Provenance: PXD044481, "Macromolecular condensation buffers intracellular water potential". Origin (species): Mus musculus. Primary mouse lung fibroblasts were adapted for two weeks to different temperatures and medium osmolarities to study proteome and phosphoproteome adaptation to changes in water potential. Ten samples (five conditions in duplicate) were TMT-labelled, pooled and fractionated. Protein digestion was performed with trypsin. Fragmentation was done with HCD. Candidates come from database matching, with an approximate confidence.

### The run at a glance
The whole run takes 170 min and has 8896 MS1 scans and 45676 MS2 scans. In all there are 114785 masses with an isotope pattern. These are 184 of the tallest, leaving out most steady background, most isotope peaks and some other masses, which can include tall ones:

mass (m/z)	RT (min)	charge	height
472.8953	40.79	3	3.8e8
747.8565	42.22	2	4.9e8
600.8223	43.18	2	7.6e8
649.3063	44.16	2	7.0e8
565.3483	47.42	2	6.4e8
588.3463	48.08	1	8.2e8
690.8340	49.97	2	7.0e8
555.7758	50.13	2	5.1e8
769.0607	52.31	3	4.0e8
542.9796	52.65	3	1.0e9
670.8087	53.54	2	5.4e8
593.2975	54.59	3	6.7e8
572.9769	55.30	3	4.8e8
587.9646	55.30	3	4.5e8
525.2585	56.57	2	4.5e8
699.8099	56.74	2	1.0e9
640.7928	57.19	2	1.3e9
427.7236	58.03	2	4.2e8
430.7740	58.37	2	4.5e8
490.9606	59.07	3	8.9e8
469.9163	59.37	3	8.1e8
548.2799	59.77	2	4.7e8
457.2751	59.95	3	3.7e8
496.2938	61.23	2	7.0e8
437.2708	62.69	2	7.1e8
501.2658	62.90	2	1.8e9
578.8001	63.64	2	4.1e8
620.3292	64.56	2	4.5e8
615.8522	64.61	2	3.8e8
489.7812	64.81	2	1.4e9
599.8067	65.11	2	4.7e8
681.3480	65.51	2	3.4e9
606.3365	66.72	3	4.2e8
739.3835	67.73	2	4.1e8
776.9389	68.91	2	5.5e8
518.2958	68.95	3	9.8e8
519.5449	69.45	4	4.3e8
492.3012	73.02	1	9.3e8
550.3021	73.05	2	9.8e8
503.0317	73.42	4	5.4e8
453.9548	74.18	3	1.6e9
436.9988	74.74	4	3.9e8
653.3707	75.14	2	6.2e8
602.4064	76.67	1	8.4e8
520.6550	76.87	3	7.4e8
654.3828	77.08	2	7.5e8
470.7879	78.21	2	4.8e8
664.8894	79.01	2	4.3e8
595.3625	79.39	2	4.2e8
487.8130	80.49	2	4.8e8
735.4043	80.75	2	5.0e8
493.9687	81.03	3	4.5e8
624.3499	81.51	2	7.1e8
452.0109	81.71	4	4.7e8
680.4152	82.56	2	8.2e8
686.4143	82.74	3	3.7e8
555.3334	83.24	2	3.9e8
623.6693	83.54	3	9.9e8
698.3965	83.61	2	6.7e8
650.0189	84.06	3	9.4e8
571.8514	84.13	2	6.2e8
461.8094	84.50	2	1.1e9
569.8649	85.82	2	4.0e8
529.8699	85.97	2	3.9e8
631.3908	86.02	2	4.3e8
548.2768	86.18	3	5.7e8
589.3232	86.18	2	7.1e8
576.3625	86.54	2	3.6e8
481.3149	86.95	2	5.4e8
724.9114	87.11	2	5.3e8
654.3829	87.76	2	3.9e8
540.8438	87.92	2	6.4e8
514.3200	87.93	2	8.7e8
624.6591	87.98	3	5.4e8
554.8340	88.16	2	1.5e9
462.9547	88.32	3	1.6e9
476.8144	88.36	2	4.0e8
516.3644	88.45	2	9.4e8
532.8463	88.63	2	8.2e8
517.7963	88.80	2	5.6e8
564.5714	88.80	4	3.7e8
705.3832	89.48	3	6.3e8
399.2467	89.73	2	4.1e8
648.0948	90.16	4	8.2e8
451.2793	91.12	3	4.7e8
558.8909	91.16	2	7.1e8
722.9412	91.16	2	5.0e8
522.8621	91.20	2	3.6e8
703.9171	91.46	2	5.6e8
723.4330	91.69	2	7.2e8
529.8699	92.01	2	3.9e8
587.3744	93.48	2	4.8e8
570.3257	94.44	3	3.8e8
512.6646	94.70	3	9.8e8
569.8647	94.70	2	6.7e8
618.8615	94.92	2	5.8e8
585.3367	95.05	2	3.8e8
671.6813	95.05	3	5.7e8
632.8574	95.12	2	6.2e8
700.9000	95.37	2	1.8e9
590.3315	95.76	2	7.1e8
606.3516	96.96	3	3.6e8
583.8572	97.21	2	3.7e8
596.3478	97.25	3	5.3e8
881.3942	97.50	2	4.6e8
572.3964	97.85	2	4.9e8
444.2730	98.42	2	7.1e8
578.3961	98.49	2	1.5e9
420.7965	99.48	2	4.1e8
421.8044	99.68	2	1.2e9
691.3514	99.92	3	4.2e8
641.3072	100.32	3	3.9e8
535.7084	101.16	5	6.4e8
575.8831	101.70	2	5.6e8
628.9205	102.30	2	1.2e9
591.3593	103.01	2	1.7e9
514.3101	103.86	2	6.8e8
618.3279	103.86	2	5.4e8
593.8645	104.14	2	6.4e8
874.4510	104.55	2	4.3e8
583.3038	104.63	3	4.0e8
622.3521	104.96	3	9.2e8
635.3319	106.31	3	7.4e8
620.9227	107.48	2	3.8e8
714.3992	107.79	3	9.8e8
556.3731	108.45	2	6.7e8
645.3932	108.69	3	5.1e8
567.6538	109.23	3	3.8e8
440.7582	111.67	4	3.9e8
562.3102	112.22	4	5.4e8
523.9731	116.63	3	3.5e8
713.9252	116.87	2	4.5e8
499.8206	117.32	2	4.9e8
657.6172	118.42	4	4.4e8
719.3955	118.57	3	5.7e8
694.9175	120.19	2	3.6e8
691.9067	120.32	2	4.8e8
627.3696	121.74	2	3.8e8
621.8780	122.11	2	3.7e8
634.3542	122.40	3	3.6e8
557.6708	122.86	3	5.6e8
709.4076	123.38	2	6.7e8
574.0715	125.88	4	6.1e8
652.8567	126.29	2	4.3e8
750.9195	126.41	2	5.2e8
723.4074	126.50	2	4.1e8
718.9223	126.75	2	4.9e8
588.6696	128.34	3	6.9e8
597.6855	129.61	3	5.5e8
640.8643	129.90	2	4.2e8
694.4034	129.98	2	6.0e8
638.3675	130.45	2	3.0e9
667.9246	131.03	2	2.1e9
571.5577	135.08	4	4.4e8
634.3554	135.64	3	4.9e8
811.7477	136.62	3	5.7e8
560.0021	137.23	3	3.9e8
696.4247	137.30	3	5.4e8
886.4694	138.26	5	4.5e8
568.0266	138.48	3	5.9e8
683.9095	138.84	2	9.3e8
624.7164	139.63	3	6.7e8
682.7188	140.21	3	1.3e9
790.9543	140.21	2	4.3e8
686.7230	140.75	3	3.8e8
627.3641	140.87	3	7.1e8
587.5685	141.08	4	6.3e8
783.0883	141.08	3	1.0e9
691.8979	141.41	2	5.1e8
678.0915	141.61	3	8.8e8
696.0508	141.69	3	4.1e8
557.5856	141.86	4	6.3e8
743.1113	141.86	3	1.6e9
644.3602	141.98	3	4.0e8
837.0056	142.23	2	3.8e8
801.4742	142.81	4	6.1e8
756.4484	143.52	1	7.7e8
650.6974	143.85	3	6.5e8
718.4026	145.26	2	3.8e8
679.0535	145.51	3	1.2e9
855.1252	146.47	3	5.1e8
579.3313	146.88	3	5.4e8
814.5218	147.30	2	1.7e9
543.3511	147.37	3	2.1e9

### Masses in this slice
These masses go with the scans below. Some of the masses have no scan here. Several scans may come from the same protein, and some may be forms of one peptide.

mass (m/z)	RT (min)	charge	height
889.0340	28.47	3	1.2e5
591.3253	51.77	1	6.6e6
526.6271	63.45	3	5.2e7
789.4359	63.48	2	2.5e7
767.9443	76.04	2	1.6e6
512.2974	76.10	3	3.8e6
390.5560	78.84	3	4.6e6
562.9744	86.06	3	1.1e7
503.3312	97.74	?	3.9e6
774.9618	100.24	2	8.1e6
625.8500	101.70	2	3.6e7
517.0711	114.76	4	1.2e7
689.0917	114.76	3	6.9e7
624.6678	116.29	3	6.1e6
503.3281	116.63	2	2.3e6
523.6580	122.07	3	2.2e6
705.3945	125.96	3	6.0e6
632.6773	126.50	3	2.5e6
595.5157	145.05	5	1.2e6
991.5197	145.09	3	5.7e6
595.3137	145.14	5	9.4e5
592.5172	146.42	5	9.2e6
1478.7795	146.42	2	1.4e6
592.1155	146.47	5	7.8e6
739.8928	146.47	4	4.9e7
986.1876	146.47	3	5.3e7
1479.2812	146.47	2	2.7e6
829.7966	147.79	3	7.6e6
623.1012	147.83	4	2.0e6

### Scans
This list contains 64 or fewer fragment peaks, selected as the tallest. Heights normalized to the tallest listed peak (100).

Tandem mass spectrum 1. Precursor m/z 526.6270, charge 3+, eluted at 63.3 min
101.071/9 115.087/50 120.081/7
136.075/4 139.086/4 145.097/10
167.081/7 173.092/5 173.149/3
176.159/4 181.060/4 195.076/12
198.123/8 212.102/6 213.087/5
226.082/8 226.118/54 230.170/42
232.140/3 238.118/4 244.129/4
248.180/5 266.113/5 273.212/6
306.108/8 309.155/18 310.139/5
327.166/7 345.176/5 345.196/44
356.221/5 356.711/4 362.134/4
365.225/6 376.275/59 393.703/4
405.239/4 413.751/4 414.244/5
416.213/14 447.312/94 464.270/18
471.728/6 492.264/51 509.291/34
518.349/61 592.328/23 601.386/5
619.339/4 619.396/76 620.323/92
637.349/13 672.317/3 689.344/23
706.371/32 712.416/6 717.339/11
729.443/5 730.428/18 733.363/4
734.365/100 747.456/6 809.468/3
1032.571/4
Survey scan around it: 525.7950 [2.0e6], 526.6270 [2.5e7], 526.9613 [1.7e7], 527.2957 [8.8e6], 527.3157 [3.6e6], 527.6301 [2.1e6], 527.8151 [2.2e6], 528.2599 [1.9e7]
Best match: [+229.1629]-DFQNPQTAAK[+229.1629]
Estimated confidence: high
Protein: Uroplakin-3b (Upk3b, Q80YF6)
What each peak is:
- b4, 734.365
- y2, 447.312
- b3, 620.323
- y4, 619.396
- y3, 518.349
- y1, 376.275
- internal PQ, 226.118
- b2, 492.264
- b1, 345.196
- whole tag, 230.170
- a4, 706.371
- a3, 592.328
- y5-NH3, 730.428
- a2, 464.270
- internal PQT-H2O, 309.155
- b4-NH3, 717.339
- internal TA-CO, 145.097
- immonium Q, 101.071
- internal PQ-CO, 198.123
- immonium F, 120.081
- internal PQT, 327.166
- internal NP, 212.102
- y5, 747.456
- y5-H2O++, 365.225
- y6-NH3++, 414.244
- y5-H2O, 729.443
- y4-H2O, 601.386
- internal TA, 173.092
- internal TAA, 244.129
- y6-H2O++, 413.751

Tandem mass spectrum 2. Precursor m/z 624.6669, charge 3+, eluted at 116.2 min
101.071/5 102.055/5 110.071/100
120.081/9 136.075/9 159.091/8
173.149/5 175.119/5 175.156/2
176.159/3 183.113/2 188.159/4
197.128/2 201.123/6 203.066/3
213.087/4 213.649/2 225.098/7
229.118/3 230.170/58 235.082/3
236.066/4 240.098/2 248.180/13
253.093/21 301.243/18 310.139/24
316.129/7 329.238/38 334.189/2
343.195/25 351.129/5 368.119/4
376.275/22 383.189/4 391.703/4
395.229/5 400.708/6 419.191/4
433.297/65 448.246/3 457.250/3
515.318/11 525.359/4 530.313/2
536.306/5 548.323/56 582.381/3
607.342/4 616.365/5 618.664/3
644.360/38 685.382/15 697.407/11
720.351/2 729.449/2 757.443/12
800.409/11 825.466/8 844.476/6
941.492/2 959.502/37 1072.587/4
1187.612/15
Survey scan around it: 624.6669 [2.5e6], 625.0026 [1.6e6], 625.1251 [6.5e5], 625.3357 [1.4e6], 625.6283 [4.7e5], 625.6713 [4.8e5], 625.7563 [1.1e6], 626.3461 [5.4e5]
Best match: [+229.1629]-VWELSDIDHDGK[+229.1629]
Estimated confidence: high
Protein: Epidermal growth factor receptor substrate 15 (Eps15, P42567)
What each peak is:
- immonium H, 110.071
- y2, 433.297
- whole tag, 230.170
- y3, 548.323
- b3, 644.360
- b1, 329.238
- b6, 959.502
- y4++, 343.195
- y1, 376.275
- internal DH, 253.093
- a1, 301.243
- b8, 1187.612
- y4, 685.382
- b4, 757.443
- b2, 515.318
- y5, 800.409
- immonium W, 159.091
- internal WE, 316.129
- internal DH-CO, 225.098
- b5, 844.476
- y5++, 400.708
- internal LS, 201.123
- a3, 616.365
- immonium E, 102.055
- y5-H2O++, 391.703
- internal DHD, 368.119
- b7, 1072.587
- internal DI, 229.118
- y6-H2O++, 448.246
- p-H2O+++, 618.664
- internal SD, 203.066
- y6++, 457.250
- a4, 729.449
- y4-H2O++, 334.189
- b6-H2O, 941.492
- b10++, 720.351
- y3-H2O, 530.313
- internal LS-H2O, 183.113

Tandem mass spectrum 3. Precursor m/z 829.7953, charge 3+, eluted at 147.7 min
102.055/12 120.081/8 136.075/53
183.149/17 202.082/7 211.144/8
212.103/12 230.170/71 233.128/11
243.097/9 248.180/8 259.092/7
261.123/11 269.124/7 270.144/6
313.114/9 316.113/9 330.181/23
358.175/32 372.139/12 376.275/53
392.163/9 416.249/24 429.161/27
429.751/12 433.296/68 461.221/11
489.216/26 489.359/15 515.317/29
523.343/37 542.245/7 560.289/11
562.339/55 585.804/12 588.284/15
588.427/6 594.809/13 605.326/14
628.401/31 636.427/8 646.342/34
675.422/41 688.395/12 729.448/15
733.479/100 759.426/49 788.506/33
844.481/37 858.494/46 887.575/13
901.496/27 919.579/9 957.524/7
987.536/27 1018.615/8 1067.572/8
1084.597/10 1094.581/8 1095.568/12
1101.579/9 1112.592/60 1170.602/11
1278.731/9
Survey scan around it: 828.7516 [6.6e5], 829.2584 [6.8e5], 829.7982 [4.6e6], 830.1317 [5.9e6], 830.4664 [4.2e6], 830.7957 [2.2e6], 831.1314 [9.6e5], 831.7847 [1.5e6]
Best match: [+229.1629]-WVLTDGPNPPYMVLLEGK[+229.1629]
Estimated confidence: high
Protein: Nicastrin (Ncstn, P57716)
What each peak is:
- whole tag, 230.170
- y2, 433.296
- b8, 1112.592
- y3, 562.339
- y1, 376.275
- immonium Y, 136.075
- y4, 675.422
- b5, 844.481
- y5, 788.506
- internal PPY, 358.175
- b3, 628.401
- b2, 515.317
- b6, 901.496
- internal PPYM, 489.216
- b1, 416.249
- b4, 729.448
- internal PPYMV, 588.284
- y6, 887.575
- immonium E, 102.055
- internal PN, 212.103
- y10++, 688.395
- b8-NH3, 1095.568
- internal PY-CO, 233.128
- internal PY, 261.123
- a8, 1084.597
- internal PYM, 392.163
- y9, 1278.731
- b8-H2O, 1094.581
- y7, 1018.615
- internal GPN, 269.124

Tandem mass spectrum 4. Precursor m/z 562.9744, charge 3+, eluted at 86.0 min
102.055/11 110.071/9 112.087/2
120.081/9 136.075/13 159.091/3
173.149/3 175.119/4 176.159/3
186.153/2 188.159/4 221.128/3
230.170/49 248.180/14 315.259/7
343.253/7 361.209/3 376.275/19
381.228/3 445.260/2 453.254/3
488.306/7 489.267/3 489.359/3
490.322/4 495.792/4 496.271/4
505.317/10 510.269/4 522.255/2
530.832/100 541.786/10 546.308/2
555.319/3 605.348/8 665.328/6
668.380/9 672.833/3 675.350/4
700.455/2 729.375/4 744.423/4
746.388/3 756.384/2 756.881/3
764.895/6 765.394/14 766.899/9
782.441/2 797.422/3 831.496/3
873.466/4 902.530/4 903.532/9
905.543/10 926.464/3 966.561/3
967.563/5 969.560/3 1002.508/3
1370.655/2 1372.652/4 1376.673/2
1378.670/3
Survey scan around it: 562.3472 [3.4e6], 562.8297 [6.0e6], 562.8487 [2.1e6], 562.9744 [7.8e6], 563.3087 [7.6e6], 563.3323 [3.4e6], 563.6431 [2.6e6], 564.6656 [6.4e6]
Best match: [+229.1629]-IFDREEYEK[+229.1629]
Estimated confidence: high
Protein: Na/Ca exchanger (Q9ET72)
What each peak is:
- whole tag, 230.170
- y1, 376.275
- immonium Y, 136.075
- immonium E, 102.055
- y2, 505.317
- y6++, 541.786
- immonium F, 120.081
- y3, 668.380
- b3, 605.348
- b1, 343.253
- a1, 315.259
- b2, 490.322
- b4-NH3, 744.423
- b6++, 510.269
- b5-NH3, 873.466
- b4++, 381.228
- y4, 797.422
- y5, 926.464
- b6-NH3, 1002.508
- y8++, 672.833
- immonium R-NH3, 112.087

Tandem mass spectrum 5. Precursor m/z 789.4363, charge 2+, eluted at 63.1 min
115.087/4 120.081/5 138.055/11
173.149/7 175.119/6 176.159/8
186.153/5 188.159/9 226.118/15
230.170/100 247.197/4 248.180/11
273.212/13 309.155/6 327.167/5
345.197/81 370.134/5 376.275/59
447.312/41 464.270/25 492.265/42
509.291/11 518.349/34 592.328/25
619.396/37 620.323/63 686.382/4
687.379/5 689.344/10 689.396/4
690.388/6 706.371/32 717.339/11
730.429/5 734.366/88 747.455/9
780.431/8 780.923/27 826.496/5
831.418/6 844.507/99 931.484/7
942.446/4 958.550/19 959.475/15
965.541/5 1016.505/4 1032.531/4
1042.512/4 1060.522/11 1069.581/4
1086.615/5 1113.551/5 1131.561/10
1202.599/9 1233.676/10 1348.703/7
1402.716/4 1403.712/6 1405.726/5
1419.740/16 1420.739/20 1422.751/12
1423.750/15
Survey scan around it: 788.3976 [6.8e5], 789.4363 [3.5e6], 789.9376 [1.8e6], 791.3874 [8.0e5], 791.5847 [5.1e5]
The same neutral mass as scan 1, in a different charge state and at about the same time. The peaks in common include that scan's b2, b3, b4, y1, y2, y3, y4 and y5.
Best match: [+229.1629]-DFQNPQTAAK[+229.1629]
Estimated confidence: high
Protein: Uroplakin-3b (Upk3b, Q80YF6)
What each peak is:
- whole tag, 230.170
- y6, 844.507
- b4, 734.366
- b1, 345.197
- b3, 620.323
- y1, 376.275
- b2, 492.265
- y2, 447.312
- y4, 619.396
- y3, 518.349
- a4, 706.371
- p-NH3++, 780.923
- a2, 464.270
- a3, 592.328
- y7, 958.550
- internal PQ, 226.118
- b6, 959.475
- b7, 1060.522
- b4-NH3, 717.339
- b8, 1131.561
- y9, 1233.676
- y5, 747.455
- b9, 1202.599
- p-H2O++, 780.431
- a6, 931.484
- internal PQT-H2O, 309.155
- b5, 831.418
- y5-NH3, 730.429
- b8-H2O, 1113.551
- y8, 1086.615
- y6-H2O, 826.496
- immonium F, 120.081
- internal PQT, 327.167
- b7-H2O, 1042.512
- b6-NH3, 942.446
- a7, 1032.531
- y8-NH3, 1069.581

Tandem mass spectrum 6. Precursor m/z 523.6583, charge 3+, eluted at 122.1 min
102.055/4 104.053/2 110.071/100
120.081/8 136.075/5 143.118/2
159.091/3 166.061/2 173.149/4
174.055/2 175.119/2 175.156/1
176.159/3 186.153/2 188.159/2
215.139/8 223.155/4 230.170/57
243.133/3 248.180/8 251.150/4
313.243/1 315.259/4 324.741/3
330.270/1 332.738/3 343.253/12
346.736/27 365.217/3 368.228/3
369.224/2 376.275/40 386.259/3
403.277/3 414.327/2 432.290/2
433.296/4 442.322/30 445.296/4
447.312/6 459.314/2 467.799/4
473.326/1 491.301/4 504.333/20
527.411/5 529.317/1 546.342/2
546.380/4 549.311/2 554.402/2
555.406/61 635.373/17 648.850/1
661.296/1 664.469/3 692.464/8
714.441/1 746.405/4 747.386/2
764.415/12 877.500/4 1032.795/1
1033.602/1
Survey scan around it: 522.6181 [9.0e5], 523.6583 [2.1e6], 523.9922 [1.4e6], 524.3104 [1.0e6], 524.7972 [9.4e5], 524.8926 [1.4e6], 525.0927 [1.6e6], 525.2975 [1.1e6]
Best match: [+229.1629]-IVIHLEMGAK[+229.1629]
Estimated confidence: high
Protein: Carboxypeptidase Q (Cpq, Q9WVJ3)
What each peak is:
- immonium H, 110.071
- b3, 555.406
- whole tag, 230.170
- y1, 376.275
- b2, 442.322
- b4++, 346.736
- y3, 504.333
- y4, 635.373
- y5, 764.415
- b1, 343.253
- b4, 692.464
- internal LE-CO, 215.139
- y2, 447.312
- a3, 527.411
- b6++, 467.799
- y6, 877.500
- y5-H2O, 746.405
- immonium E, 102.055
- a1, 315.259
- internal IH, 251.150
- internal IH-CO, 223.155
- internal LE, 243.133
- b5++, 403.277
- a4, 664.469
- a2, 414.327
- y5-NH3, 747.386
- immonium M, 104.053

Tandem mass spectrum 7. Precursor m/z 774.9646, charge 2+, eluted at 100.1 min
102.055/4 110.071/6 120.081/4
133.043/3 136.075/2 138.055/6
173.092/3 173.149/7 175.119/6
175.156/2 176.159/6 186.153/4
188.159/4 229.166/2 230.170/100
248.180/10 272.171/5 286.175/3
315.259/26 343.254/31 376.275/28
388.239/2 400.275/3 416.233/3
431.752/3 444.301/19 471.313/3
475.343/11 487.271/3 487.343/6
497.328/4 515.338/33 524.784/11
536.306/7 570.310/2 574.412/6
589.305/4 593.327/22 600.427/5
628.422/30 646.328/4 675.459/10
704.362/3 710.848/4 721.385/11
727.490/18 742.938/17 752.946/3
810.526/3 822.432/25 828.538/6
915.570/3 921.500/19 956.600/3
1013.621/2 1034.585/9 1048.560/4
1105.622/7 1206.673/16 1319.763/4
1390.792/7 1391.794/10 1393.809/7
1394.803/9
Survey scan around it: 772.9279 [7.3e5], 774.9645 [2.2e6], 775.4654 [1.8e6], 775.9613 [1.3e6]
Best match: no confident match

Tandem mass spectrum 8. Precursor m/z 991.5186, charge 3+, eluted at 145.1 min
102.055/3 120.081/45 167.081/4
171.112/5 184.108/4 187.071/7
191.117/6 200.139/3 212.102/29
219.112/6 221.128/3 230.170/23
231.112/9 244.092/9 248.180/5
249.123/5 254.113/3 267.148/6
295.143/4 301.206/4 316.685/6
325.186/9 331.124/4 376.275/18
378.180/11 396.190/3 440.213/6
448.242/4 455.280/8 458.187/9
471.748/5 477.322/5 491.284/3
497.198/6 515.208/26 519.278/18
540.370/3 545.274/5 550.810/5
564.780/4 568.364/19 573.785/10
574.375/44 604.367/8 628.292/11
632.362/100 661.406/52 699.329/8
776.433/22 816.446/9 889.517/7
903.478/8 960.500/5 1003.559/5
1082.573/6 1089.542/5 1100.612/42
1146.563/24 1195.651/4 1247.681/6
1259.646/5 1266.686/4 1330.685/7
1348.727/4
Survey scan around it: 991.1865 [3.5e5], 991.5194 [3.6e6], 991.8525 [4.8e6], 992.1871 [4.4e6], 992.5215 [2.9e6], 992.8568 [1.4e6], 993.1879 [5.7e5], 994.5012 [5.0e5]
Best match: [+229.1629]-AM[+15.9949]ALPSSGEGLAFFTFPNIDSPTK[+229.1629]
Estimated confidence: high
Protein: Heme oxygenase 1 (Hmox1, P14901)
What each peak is:
- b4, 632.362
- y4, 661.406
- immonium F, 120.081
- y3, 574.375
- y8, 1100.612
- internal PN, 212.102
- internal PSSGEG, 515.208
- b10, 1146.563
- whole tag, 230.170
- y5, 776.433
- b4-CH4SO, 568.364
- y1, 376.275
- b3, 519.278
- internal FFT-H2O, 378.180
- internal PSSGE, 458.187
- internal GEG, 244.092
- internal FT-H2O, 231.112
- internal PNI, 325.186
- b6, 816.446
- a4, 604.367
- b3-CH4SO, 455.280
- b7, 903.478
- internal GE, 187.071
- y6, 889.517
- b12, 1330.685
- internal AF, 219.112
- internal PNID, 440.213
- internal FF-CO, 267.148
- internal AF-CO, 191.117
- y9, 1247.681
- internal FT, 249.123
- b11, 1259.646
- b9, 1089.542
- y8++, 550.810
- y2, 477.322
- b8, 960.500
- y7, 1003.559
- internal GL, 171.112
- internal SGEG, 331.124
- b12-CH4SO, 1266.686
- y10, 1348.727
- b2, 448.242
- internal PN-CO, 184.108
- internal FF, 295.143
- b11-CH4SO, 1195.651
- b1, 301.206
- internal FFT, 396.190
- internal FT-CO, 221.128
- a3, 491.284
- immonium E, 102.055

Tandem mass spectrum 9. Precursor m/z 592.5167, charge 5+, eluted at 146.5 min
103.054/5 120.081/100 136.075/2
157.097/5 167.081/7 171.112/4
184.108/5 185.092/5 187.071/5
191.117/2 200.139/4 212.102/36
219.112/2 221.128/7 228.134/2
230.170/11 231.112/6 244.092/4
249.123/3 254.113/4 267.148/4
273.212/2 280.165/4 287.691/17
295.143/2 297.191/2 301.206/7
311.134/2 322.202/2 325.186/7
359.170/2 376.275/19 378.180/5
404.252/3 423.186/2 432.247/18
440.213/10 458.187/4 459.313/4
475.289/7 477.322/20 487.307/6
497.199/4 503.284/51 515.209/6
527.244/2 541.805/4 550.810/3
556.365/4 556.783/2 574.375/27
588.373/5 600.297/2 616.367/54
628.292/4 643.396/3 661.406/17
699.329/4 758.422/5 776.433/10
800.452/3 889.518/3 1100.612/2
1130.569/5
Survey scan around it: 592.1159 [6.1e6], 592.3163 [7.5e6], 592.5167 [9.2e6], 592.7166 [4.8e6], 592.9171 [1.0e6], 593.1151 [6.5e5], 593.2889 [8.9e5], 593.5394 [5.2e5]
Best match: [+229.1629]-AMALPSSGEGLAFFTFPNIDSPTK[+229.1629] with an M+2 precursor
Estimated confidence: high
Protein: Heme oxygenase 1 (Hmox1, P14901)
What each peak is:
- immonium F, 120.081
- b4, 616.367
- b3, 503.284
- internal PN, 212.102
- y3, 574.375
- y2, 477.322
- y1, 376.275
- b2, 432.247
- y4, 661.406
- y3++, 287.691
- whole tag, 230.170
- y5, 776.433
- internal PNID, 440.213
- internal PS-H2O, 167.081
- b1, 301.206
- internal PNI, 325.186
- a3, 475.289
- internal FT-CO, 221.128
- internal PSSGEG, 515.209
- internal FT-H2O, 231.112
- internal GE, 187.071
- internal PN-CO, 184.108
- y5-H2O, 758.422
- internal PS, 185.092
- a4, 588.373
- internal PS-CO, 157.097
- b10, 1130.569
- internal GEG, 244.092
- internal NI-CO, 200.139
- y8-H2O++, 541.805
- internal GL, 171.112
- internal PSSGE, 458.187
- internal FF-CO, 267.148
- y2-H2O, 459.313
- y3-H2O, 556.365
- internal FT, 249.123
- y4-H2O, 643.396
- b6, 800.452
- y8++, 550.810
- a2, 404.252
- y6, 889.518
- internal NI, 228.134
- internal AF-CO, 191.117
- y4-H2O++, 322.202
- internal FF, 295.143
- internal PNIDS, 527.244
- a1, 273.212
- internal FPN, 359.170
- internal AF, 219.112
- y8, 1100.612

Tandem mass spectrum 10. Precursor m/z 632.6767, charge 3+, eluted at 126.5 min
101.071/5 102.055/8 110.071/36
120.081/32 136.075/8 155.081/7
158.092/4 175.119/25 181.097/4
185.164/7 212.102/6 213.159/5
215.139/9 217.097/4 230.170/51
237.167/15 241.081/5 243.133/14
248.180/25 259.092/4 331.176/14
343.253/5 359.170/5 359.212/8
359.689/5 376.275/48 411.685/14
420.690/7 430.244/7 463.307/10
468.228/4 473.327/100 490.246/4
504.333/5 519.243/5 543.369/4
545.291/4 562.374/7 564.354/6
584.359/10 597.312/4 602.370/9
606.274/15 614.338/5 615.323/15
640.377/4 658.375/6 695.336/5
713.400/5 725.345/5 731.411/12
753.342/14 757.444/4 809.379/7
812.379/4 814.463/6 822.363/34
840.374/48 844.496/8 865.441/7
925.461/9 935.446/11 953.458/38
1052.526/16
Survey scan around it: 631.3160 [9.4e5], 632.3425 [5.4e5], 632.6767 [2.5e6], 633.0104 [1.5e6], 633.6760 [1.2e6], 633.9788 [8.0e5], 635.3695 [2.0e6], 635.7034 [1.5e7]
Best match: [+229.1629]-EC[+57.0215]SFSLVLEEPK[+229.1629]
Estimated confidence: high
Protein: Na/Ca exchanger (Q9ET72)
What each peak is:
- y2, 473.327
- whole tag, 230.170
- y1, 376.275
- b5, 840.374
- b6, 953.458
- b5-H2O, 822.363
- immonium F, 120.081
- b7, 1052.526
- y2++, 237.167
- b3, 606.274
- b4, 753.342
- internal LE, 243.133
- y4, 731.411
- b6-H2O, 935.446
- y3-H2O, 584.359
- internal LE-CO, 215.139
- a6, 925.461
- y3, 602.370
- immonium E, 102.055
- y5, 844.496
- b1, 359.212
- internal LV-CO, 185.164
- b2, 519.243
- internal EE-H2O, 241.081
- a4, 725.345
- internal LV, 213.159
- y4-H2O, 713.400
- internal EE, 259.092
- a5, 812.379

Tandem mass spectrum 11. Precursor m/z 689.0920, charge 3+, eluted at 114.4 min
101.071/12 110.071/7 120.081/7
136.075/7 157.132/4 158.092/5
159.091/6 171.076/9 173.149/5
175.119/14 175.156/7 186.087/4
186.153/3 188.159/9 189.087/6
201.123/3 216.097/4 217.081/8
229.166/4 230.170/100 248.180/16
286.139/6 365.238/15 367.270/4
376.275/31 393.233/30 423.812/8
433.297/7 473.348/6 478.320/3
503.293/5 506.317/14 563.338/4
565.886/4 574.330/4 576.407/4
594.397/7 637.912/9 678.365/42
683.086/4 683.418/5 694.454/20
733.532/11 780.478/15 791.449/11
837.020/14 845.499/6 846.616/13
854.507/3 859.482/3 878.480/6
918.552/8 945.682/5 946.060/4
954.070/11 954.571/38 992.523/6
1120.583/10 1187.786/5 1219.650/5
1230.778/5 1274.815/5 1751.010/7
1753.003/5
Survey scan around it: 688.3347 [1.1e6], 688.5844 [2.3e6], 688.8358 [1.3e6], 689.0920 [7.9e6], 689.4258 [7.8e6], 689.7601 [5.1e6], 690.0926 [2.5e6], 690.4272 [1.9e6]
Best match: [+229.1629]-YLGDLSGGQVLK[+229.1629]K[+229.1629]
Estimated confidence: high
Protein: Heme oxygenase 1 (Hmox1, P14901)
What each peak is:
- whole tag, 230.170
- b4, 678.365
- y1, 376.275
- b1, 393.233
- y9++, 694.454
- a1, 365.238
- y11++, 780.478
- y12++, 837.020
- b2, 506.317
- y3, 846.616
- immonium Q, 101.071
- y2, 733.532
- b5, 791.449
- b9, 1120.583
- y8++, 637.912
- y3++, 423.812
- immonium Y, 136.075
- y7++, 594.397
- b6, 878.480
- b12++, 845.499
- y4++, 473.348
- internal LGD, 286.139
- b8, 992.523
- y7, 1187.786
- p-NH3+++, 683.418
- y8, 1274.815
- y4, 945.682
- internal GQ-CO, 158.092
- b10, 1219.650
- b3, 563.338
- y6++, 565.886
- internal GQ, 186.087
- p-H2O+++, 683.086
- y2++, 367.270
- internal LS, 201.123
- a2, 478.320

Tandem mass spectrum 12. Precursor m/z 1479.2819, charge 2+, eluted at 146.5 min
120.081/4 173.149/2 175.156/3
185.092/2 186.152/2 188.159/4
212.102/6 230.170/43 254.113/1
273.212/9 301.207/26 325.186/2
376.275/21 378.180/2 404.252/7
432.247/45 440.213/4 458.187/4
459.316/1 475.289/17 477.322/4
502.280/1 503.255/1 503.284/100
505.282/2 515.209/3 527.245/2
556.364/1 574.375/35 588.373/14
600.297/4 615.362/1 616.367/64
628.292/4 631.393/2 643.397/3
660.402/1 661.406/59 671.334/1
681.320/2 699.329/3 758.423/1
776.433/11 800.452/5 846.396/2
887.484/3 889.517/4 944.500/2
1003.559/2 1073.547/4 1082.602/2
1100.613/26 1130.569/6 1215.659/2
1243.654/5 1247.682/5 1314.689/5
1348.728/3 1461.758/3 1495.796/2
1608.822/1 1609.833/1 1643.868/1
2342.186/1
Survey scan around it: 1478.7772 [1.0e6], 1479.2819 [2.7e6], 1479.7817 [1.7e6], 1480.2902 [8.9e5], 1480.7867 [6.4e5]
Best match: [+229.1629]-AMALPSSGEGLAFFTFPNIDSPTK[+229.1629] with an M+1 precursor
Estimated confidence: high
Protein: Heme oxygenase 1 (Hmox1, P14901)
What each peak is:
- b3, 503.284
- b4, 616.367
- y4, 661.406
- b2, 432.247
- whole tag, 230.170
- y3, 574.375
- b1, 301.207
- y8, 1100.613
- y1, 376.275
- a3, 475.289
- a4, 588.373
- y5, 776.433
- a1, 273.212
- a2, 404.252
- internal PN, 212.102
- b10, 1130.569
- b11, 1243.654
- y9, 1247.682
- b12, 1314.689
- b6, 800.452
- y6, 889.517
- y2, 477.322
- b9, 1073.547
- immonium F, 120.081
- internal PNID, 440.213
- internal PSSGE, 458.187
- y10, 1348.728
- b13, 1461.758
- b7, 887.484
- y4-H2O, 643.397
- internal PSSGEG, 515.209
- y8-H2O, 1082.602
- b8, 944.500
- internal PNI, 325.186
- y11, 1495.796
- a11, 1215.659
- internal PS, 185.092
- internal PNIDS, 527.245
- y7, 1003.559
- y3-H2O, 556.364
- b14 isotope, 1609.833
- y5-H2O, 758.423
- b14, 1608.822
- y2-H2O, 459.316

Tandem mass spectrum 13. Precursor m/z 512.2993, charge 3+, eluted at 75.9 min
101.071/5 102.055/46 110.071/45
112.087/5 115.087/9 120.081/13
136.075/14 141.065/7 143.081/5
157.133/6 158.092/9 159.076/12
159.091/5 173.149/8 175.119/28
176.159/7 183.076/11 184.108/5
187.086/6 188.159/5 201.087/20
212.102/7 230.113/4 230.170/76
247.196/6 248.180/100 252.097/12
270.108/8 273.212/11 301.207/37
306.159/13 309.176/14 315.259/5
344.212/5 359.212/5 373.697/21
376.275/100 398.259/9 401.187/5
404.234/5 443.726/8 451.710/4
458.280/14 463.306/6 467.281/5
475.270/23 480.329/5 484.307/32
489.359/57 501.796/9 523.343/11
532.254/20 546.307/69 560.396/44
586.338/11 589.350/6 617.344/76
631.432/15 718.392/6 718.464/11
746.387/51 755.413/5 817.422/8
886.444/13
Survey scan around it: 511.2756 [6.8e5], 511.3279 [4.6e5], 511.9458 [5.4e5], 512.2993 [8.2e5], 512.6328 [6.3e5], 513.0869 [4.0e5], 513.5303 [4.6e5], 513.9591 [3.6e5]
Best match: [+229.1629]-SSAAAEASAALK[+229.1629]
Estimated confidence: high
Protein: Alanine aminotransferase 2 (Gpt2, Q8BGT5)
What each peak is:
- y1, 376.275
- whole tag, 230.170
- b5, 617.344
- b4, 546.307
- y2, 489.359
- b6, 746.387
- immonium E, 102.055
- y3, 560.396
- b3, 475.270
- y4, 631.432
- b8-H2O, 886.444
- y5, 718.464
- b7, 817.422
- internal SAA-H2O, 212.102
- a5, 589.350
- a6, 718.392
- b2, 404.234
- internal SAA, 230.113

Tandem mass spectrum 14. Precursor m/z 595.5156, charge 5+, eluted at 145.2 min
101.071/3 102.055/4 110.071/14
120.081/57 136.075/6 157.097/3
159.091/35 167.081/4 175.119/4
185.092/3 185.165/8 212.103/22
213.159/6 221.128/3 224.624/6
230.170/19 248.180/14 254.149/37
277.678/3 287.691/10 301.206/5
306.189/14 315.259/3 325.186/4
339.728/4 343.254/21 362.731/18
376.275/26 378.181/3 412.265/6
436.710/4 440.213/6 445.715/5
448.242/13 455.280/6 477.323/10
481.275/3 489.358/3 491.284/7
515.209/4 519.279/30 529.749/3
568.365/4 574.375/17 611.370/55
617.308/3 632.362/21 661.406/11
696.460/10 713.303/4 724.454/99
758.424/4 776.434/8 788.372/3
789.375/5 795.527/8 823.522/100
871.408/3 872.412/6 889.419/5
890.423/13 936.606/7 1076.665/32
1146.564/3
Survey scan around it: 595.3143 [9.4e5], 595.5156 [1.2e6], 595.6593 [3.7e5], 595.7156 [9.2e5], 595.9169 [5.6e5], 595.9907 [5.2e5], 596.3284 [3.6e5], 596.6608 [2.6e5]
Best match: [+229.1629]-AM[+15.9949]ALPSSGEGLAFFTFPNIDSPTK[+229.1629] with an M+1 precursor
Estimated confidence: fairly high
Protein: Heme oxygenase 1 (Hmox1, P14901)
What each peak is:
- immonium F, 120.081
- b3, 519.279
- y1, 376.275
- b4, 632.362
- whole tag, 230.170
- y3, 574.375
- b2, 448.242
- y4, 661.406
- y2, 477.323
- y3++, 287.691
- y5, 776.434
- a3, 491.284
- internal PNID, 440.213
- b3-CH4SO, 455.280
- b1, 301.206
- internal PSSGEG, 515.209
- y5-H2O, 758.424
- internal PNI, 325.186
- b4-CH4SO, 568.365
- immonium E, 102.055
- b10, 1146.564

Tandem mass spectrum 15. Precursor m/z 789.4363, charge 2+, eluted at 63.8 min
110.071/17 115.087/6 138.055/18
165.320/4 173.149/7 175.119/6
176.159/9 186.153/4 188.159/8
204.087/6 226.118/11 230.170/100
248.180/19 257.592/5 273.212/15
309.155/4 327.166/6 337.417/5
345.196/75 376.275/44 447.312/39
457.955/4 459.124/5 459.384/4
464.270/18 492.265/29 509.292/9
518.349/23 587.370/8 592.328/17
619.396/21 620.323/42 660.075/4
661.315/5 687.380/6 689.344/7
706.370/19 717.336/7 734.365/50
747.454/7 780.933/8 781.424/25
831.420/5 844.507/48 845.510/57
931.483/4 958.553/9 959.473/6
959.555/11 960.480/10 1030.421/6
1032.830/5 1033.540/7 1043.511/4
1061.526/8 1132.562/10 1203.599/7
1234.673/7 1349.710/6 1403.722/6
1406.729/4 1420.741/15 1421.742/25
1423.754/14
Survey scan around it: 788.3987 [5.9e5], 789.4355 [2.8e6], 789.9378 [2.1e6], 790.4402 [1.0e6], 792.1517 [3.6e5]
Same precursor as scan 5. Shared peaks include that scan's b6, y1, y2, y3, y4, y5, y6 and y7.
Best match: [+229.1629]-DFQNPQTAAK[+229.1629]
Estimated confidence: high
Protein: Uroplakin-3b (Upk3b, Q80YF6)
What each peak is:
- whole tag, 230.170
- b1, 345.196
- b4, 734.365
- y6, 844.507
- y1, 376.275
- b3, 620.323
- y2, 447.312
- b2, 492.265
- y3, 518.349
- y4, 619.396
- a4, 706.370
- a2, 464.270
- a3, 592.328
- internal PQ, 226.118
- y7 isotope, 959.555
- y7, 958.553
- b4-NH3, 717.336
- y5, 747.454
- b6, 959.473
- internal PQT, 327.166
- b5, 831.420
- internal PQT-H2O, 309.155
- a6, 931.483

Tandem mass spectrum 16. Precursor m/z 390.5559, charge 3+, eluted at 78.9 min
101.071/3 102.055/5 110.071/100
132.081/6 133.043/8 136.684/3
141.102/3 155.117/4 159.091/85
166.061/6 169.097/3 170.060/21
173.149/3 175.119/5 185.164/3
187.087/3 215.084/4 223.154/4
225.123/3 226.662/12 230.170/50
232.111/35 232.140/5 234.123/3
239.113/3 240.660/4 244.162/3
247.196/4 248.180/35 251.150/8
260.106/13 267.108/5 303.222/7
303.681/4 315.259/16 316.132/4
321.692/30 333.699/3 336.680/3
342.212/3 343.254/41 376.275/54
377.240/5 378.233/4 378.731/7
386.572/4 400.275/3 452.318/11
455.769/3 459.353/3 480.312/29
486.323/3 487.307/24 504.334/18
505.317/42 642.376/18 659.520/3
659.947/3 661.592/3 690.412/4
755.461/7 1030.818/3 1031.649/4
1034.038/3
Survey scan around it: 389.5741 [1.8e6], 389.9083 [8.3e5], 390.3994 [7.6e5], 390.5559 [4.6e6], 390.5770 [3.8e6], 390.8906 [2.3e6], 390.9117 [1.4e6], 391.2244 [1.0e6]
Best match: no confident match

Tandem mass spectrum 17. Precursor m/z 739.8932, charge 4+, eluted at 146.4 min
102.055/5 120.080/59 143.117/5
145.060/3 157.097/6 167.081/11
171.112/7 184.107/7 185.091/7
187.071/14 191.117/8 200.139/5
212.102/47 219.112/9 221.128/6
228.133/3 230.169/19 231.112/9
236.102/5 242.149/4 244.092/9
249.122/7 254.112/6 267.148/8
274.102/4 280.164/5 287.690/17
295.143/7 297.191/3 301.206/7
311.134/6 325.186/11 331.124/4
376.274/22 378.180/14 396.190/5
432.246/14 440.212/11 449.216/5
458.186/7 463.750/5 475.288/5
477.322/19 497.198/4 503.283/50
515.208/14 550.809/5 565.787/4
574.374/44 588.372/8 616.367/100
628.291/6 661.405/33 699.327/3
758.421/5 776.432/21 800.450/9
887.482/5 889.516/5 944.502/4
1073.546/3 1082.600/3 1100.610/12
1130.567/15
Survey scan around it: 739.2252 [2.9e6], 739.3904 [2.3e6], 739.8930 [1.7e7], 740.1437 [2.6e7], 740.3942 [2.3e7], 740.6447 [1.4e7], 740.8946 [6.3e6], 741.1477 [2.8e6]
Against scan 8, the neutral mass is about 15.99 Da lighter. Shared peaks include scan 8's y1, y2, y3, y4, y5, y6, y8 and y8++. Shifted by that mass: that scan's b2 to 432.246, b3 to 503.283, b4 to 616.367, b6 to 800.450, b7 to 887.482.
Best match: [+229.1629]-AMALPSSGEGLAFFTFPNIDSPTK[+229.1629]
Estimated confidence: high
Protein: Heme oxygenase 1 (Hmox1, P14901)
What each peak is:
- b4, 616.367
- immonium F, 120.080
- b3, 503.283
- internal PN, 212.102
- y3, 574.374
- y4, 661.405
- y1, 376.274
- y5, 776.432
- whole tag, 230.169
- y2, 477.322
- y3++, 287.690
- b10, 1130.567
- internal GE, 187.071
- internal PSSGEG, 515.208
- internal FFT-H2O, 378.180
- b2, 432.246
- y8, 1100.610
- internal PNID, 440.212
- internal PNI, 325.186
- internal PS-H2O, 167.081
- internal GEG, 244.092
- internal FT-H2O, 231.112
- b6, 800.450
- internal AF, 219.112
- internal FF-CO, 267.148
- internal AF-CO, 191.117
- a4, 588.372
- internal PSSGE, 458.186
- internal PS, 185.091
- internal FT, 249.122
- internal GL, 171.112
- internal FF, 295.143
- internal PN-CO, 184.107
- b1, 301.206
- internal FT-CO, 221.128
- internal PS-CO, 157.097
- a3, 475.288
- b7, 887.482
- immonium E, 102.055
- internal FFT, 396.190
- y8++, 550.809
- internal NI-CO, 200.139
- y6, 889.516
- internal GL-CO, 143.117
- y5-H2O, 758.421
- internal SGEG, 331.124
- b8, 944.502
- internal SGE, 274.102
- internal GLA, 242.149
- b9, 1073.546
- internal NI, 228.133
- internal SG, 145.060
- y8-H2O, 1082.600

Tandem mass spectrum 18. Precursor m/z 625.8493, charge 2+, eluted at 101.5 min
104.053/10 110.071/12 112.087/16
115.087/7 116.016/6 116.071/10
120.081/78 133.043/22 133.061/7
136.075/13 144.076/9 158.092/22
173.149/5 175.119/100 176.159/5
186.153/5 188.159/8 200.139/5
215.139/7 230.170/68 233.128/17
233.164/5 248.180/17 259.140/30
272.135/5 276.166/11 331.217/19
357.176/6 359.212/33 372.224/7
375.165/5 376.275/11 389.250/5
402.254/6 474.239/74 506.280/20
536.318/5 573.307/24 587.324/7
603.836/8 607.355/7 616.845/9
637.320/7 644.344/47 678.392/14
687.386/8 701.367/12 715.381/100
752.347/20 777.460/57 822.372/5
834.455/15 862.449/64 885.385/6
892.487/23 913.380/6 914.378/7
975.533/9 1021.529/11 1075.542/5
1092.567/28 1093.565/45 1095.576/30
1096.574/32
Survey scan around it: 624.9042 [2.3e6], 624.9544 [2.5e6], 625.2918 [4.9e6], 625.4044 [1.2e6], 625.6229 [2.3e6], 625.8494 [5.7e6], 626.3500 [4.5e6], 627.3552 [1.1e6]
Best match: [+229.1629]-EDVAAFITR
Estimated confidence: high
Protein: Alanine aminotransferase 2 (Gpt2, Q8BGT5)
What each peak is:
- y1, 175.119
- b5, 715.381
- immonium F, 120.081
- b2, 474.239
- whole tag, 230.170
- b6, 862.449
- y7, 777.460
- b4, 644.344
- b1, 359.212
- y2-NH3, 259.140
- b3, 573.307
- y8, 892.487
- y1-NH3, 158.092
- a1, 331.217
- immonium R-NH3, 112.087
- a6, 834.455
- y6, 678.392
- y2, 276.166
- b7, 975.533
- p-H2O++, 616.845
- a5, 687.386
- y5, 607.355
- y3-NH3, 372.224
- internal IT, 215.139
- internal DVAA, 357.176
- y3, 389.250
- y4, 536.318

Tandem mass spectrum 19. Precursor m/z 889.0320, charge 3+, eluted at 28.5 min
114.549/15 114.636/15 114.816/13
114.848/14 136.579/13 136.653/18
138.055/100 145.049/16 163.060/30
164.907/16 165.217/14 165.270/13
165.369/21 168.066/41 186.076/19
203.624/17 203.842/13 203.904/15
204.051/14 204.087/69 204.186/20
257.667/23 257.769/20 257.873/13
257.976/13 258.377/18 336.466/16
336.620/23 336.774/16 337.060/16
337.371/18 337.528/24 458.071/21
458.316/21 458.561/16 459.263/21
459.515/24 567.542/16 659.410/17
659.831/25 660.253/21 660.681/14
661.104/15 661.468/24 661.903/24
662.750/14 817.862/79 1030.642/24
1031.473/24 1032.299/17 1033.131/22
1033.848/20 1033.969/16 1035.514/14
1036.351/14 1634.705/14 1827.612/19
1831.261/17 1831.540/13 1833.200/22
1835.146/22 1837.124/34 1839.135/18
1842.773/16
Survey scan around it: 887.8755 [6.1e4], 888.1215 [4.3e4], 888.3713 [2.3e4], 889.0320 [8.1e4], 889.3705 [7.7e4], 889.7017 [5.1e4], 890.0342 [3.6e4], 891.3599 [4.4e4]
Best match: not identified

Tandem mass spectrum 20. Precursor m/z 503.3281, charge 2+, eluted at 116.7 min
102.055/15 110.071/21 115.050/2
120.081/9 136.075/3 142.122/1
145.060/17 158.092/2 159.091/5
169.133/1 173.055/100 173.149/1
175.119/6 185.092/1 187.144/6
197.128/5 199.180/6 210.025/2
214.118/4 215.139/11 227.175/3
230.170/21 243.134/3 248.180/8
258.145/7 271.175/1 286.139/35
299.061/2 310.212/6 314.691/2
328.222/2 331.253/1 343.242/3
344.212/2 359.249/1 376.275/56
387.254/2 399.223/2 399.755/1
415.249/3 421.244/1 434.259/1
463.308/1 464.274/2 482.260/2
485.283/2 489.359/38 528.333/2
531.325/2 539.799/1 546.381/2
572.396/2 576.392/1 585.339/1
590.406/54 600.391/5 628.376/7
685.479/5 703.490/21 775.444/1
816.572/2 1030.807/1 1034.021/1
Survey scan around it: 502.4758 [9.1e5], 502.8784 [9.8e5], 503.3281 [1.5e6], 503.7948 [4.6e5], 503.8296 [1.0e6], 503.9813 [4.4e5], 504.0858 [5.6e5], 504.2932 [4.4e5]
Best match: not identified

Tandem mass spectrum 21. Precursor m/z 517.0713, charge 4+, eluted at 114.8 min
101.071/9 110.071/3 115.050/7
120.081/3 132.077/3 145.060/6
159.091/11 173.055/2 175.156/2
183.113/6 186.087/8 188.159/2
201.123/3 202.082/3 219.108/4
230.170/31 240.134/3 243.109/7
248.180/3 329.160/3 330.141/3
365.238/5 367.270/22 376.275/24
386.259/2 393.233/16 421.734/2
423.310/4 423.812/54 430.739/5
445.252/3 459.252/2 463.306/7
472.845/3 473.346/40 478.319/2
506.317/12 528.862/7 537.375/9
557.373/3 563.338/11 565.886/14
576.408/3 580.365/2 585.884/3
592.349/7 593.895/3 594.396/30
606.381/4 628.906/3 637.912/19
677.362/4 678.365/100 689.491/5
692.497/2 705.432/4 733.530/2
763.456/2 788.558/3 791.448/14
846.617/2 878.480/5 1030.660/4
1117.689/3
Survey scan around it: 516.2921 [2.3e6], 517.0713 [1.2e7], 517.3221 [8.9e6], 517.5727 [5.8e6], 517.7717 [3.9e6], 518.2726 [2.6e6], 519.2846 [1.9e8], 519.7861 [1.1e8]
Same neutral mass as scan 11, in a different charge state and at about the same time. Shared peaks include scan 11's y2, y2++, y3, y3++, y4++, y6++, y7++ and y8++.
Best match: [+229.1629]-YLGDLSGGQVLK[+229.1629]K[+229.1629]
Estimated confidence: high
Protein: Heme oxygenase 1 (Hmox1, P14901)
What each peak is:
- b4, 678.365
- y3++, 423.812
- y4++, 473.346
- whole tag, 230.170
- y7++, 594.396
- y1, 376.275
- y2++, 367.270
- y8++, 637.912
- b1, 393.233
- y6++, 565.886
- b5, 791.448
- b2, 506.317
- b3, 563.338
- y5++, 537.375
- immonium Q, 101.071
- internal GQ, 186.087
- internal GGQ, 243.109
- y9+++, 463.306
- internal GG, 115.050
- y5-NH3++, 528.862
- internal LS-H2O, 183.113
- internal SG, 145.060
- b6, 878.480
- a1, 365.238
- internal LS, 201.123
- y7-NH3++, 585.884
- internal SGGQ, 330.141
- internal SGG, 202.082
- y8-H2O++, 628.906
- y6-NH3++, 557.373
- internal GD, 173.055
- a5, 763.456
- y3, 846.617
- y2, 733.530
- a2, 478.319

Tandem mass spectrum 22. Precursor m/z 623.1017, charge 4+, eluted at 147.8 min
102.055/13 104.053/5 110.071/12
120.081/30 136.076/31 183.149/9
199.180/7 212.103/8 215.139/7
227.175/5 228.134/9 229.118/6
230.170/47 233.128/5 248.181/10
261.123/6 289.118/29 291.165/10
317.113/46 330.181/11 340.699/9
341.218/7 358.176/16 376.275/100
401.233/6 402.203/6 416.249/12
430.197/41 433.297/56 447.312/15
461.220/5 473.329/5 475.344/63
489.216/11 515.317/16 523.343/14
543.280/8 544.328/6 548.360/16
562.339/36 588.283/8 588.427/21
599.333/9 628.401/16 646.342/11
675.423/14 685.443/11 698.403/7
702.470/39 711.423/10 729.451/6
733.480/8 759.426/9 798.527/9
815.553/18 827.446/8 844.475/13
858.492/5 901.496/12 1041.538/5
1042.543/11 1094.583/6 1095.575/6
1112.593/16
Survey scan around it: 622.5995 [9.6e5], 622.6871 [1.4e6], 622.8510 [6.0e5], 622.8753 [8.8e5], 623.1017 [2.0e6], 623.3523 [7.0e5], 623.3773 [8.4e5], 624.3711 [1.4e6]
Best match: [+229.1629]-WVLTDGPNPPYMVLLEGK[+229.1629] with an M+2 precursor
Estimated confidence: high
Protein: Nicastrin (Ncstn, P57716)
What each peak is:
- y1, 376.275
- y2, 433.297
- whole tag, 230.170
- y3, 562.339
- immonium Y, 136.076
- b8, 1112.593
- internal PPY, 358.176
- b2, 515.317
- b3, 628.401
- y4, 675.423
- b5, 844.475
- immonium E, 102.055
- b1, 416.249
- b6, 901.496
- internal PPYM, 489.216
- internal PPYMV, 588.283
- b8-NH3, 1095.575
- b8-H2O, 1094.583
- y3-H2O, 544.328
- b4, 729.451
- immonium M, 104.053

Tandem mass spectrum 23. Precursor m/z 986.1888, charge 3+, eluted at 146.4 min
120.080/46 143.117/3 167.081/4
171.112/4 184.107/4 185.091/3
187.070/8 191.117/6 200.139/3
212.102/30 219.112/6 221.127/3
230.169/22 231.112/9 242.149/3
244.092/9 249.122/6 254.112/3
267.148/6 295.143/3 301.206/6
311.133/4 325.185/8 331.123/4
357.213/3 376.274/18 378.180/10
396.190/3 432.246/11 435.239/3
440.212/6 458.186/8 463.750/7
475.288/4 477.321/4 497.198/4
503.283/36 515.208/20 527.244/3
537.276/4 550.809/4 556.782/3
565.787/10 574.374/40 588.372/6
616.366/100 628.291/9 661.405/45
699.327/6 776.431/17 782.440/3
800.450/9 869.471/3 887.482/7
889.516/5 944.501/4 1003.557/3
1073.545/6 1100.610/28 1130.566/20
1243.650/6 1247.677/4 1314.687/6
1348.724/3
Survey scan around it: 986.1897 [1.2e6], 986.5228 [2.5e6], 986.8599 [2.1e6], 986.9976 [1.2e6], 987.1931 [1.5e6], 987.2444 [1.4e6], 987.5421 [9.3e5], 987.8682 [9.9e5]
Same neutral mass as scan 17, in a different charge state and at about the same time. Shared peaks include scan 17's y1, y2, y3, y4, y5, y6, y8 and y8++.
Best match: [+229.1629]-AMALPSSGEGLAFFTFPNIDSPTK[+229.1629]
Estimated confidence: high
Protein: Heme oxygenase 1 (Hmox1, P14901)
What each peak is:
- b4, 616.366
- immonium F, 120.080
- y4, 661.405
- y3, 574.374
- b3, 503.283
- internal PN, 212.102
- y8, 1100.610
- whole tag, 230.169
- internal PSSGEG, 515.208
- b10, 1130.566
- y1, 376.274
- y5, 776.431
- b2, 432.246
- internal FFT-H2O, 378.180
- internal FT-H2O, 231.112
- internal GEG, 244.092
- b6, 800.450
- internal GE, 187.070
- internal PNI, 325.185
- internal PSSGE, 458.186
- b7, 887.482
- b1, 301.206
- b12, 1314.687
- internal AF-CO, 191.117
- internal FF-CO, 267.148
- b11, 1243.650
- internal AF, 219.112
- internal PNID, 440.212
- a4, 588.372
- b9, 1073.545
- internal FT, 249.122
- y6, 889.516
- internal GL, 171.112
- y2, 477.321
- internal SGEG, 331.123
- internal PS-H2O, 167.081
- b8, 944.501
- y9, 1247.677
- a3, 475.288
- y8++, 550.809
- internal PN-CO, 184.107
- internal GL-CO, 143.117
- y7, 1003.557
- internal FT-CO, 221.127
- internal GLA, 242.149
- internal FF, 295.143
- internal FFT, 396.190
- internal PS, 185.091
- b7-H2O, 869.471
- b6-H2O, 782.440
- y10, 1348.724
- internal PNIDS, 527.244

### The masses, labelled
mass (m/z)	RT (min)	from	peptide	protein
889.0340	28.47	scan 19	unlabelled	-
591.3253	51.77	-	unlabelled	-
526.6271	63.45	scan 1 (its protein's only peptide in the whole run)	[+229.1629]-DFQNPQTAAK[+229.1629]	Upk3b (rests on one peptide)
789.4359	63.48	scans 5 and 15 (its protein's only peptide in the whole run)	[+229.1629]-DFQNPQTAAK[+229.1629]	Upk3b (rests on one peptide)
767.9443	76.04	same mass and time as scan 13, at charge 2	[+229.1629]-SSAAAEASAALK[+229.1629]	Gpt2
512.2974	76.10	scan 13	[+229.1629]-SSAAAEASAALK[+229.1629]	Gpt2
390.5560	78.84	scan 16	unlabelled	-
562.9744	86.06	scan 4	[+229.1629]-IFDREEYEK[+229.1629]	Na/Ca exchanger (Q9ET72)
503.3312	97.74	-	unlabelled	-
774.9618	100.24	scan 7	unlabelled	-
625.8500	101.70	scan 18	[+229.1629]-EDVAAFITR	Gpt2
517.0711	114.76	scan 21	[+229.1629]-YLGDLSGGQVLK[+229.1629]K[+229.1629]	Hmox1
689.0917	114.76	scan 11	[+229.1629]-YLGDLSGGQVLK[+229.1629]K[+229.1629]	Hmox1
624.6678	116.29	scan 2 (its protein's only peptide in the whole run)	[+229.1629]-VWELSDIDHDGK[+229.1629]	Eps15 (rests on one peptide)
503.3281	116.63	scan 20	unlabelled	-
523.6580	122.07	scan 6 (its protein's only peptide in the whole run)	[+229.1629]-IVIHLEMGAK[+229.1629]	Cpq (rests on one peptide)
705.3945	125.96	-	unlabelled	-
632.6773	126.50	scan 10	[+229.1629]-EC[+57.0215]SFSLVLEEPK[+229.1629]	Na/Ca exchanger (Q9ET72)
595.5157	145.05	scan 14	[+229.1629]-AM[+15.9949]ALPSSGEGLAFFTFPNIDSPTK[+229.1629] with an M+1 precursor	Hmox1
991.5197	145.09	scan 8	[+229.1629]-AM[+15.9949]ALPSSGEGLAFFTFPNIDSPTK[+229.1629]	Hmox1
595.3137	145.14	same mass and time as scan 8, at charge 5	[+229.1629]-AM[+15.9949]ALPSSGEGLAFFTFPNIDSPTK[+229.1629]	Hmox1
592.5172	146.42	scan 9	[+229.1629]-AMALPSSGEGLAFFTFPNIDSPTK[+229.1629] with an M+2 precursor	Hmox1
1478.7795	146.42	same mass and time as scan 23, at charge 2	[+229.1629]-AMALPSSGEGLAFFTFPNIDSPTK[+229.1629]	Hmox1
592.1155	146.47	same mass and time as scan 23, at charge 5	[+229.1629]-AMALPSSGEGLAFFTFPNIDSPTK[+229.1629]	Hmox1
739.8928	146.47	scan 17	[+229.1629]-AMALPSSGEGLAFFTFPNIDSPTK[+229.1629]	Hmox1
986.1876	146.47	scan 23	[+229.1629]-AMALPSSGEGLAFFTFPNIDSPTK[+229.1629]	Hmox1
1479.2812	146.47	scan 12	[+229.1629]-AMALPSSGEGLAFFTFPNIDSPTK[+229.1629] with an M+1 precursor	Hmox1
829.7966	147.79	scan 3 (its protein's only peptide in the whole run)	[+229.1629]-WVLTDGPNPPYMVLLEGK[+229.1629]	Ncstn (rests on one peptide)
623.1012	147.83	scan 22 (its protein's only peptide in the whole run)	[+229.1629]-WVLTDGPNPPYMVLLEGK[+229.1629] with an M+2 precursor	Ncstn (rests on one peptide)

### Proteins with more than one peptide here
- Scans 4 and 10: 2 peptides of Na/Ca exchanger (Q9ET72). These scans cover residues 7-27 of its 34 residues.
- Scans 8, 9, 11, 12, 14, 17, 21 and 23: 2 peptides of Heme oxygenase 1 (Hmox1, P14901). These scans cover residues 137-149 and 154-177 of its 289 residues.
- Scans 13 and 18: 2 peptides of Alanine aminotransferase 2 (Gpt2, Q8BGT5). These scans cover residues 25-36 and 161-169 of its 522 residues.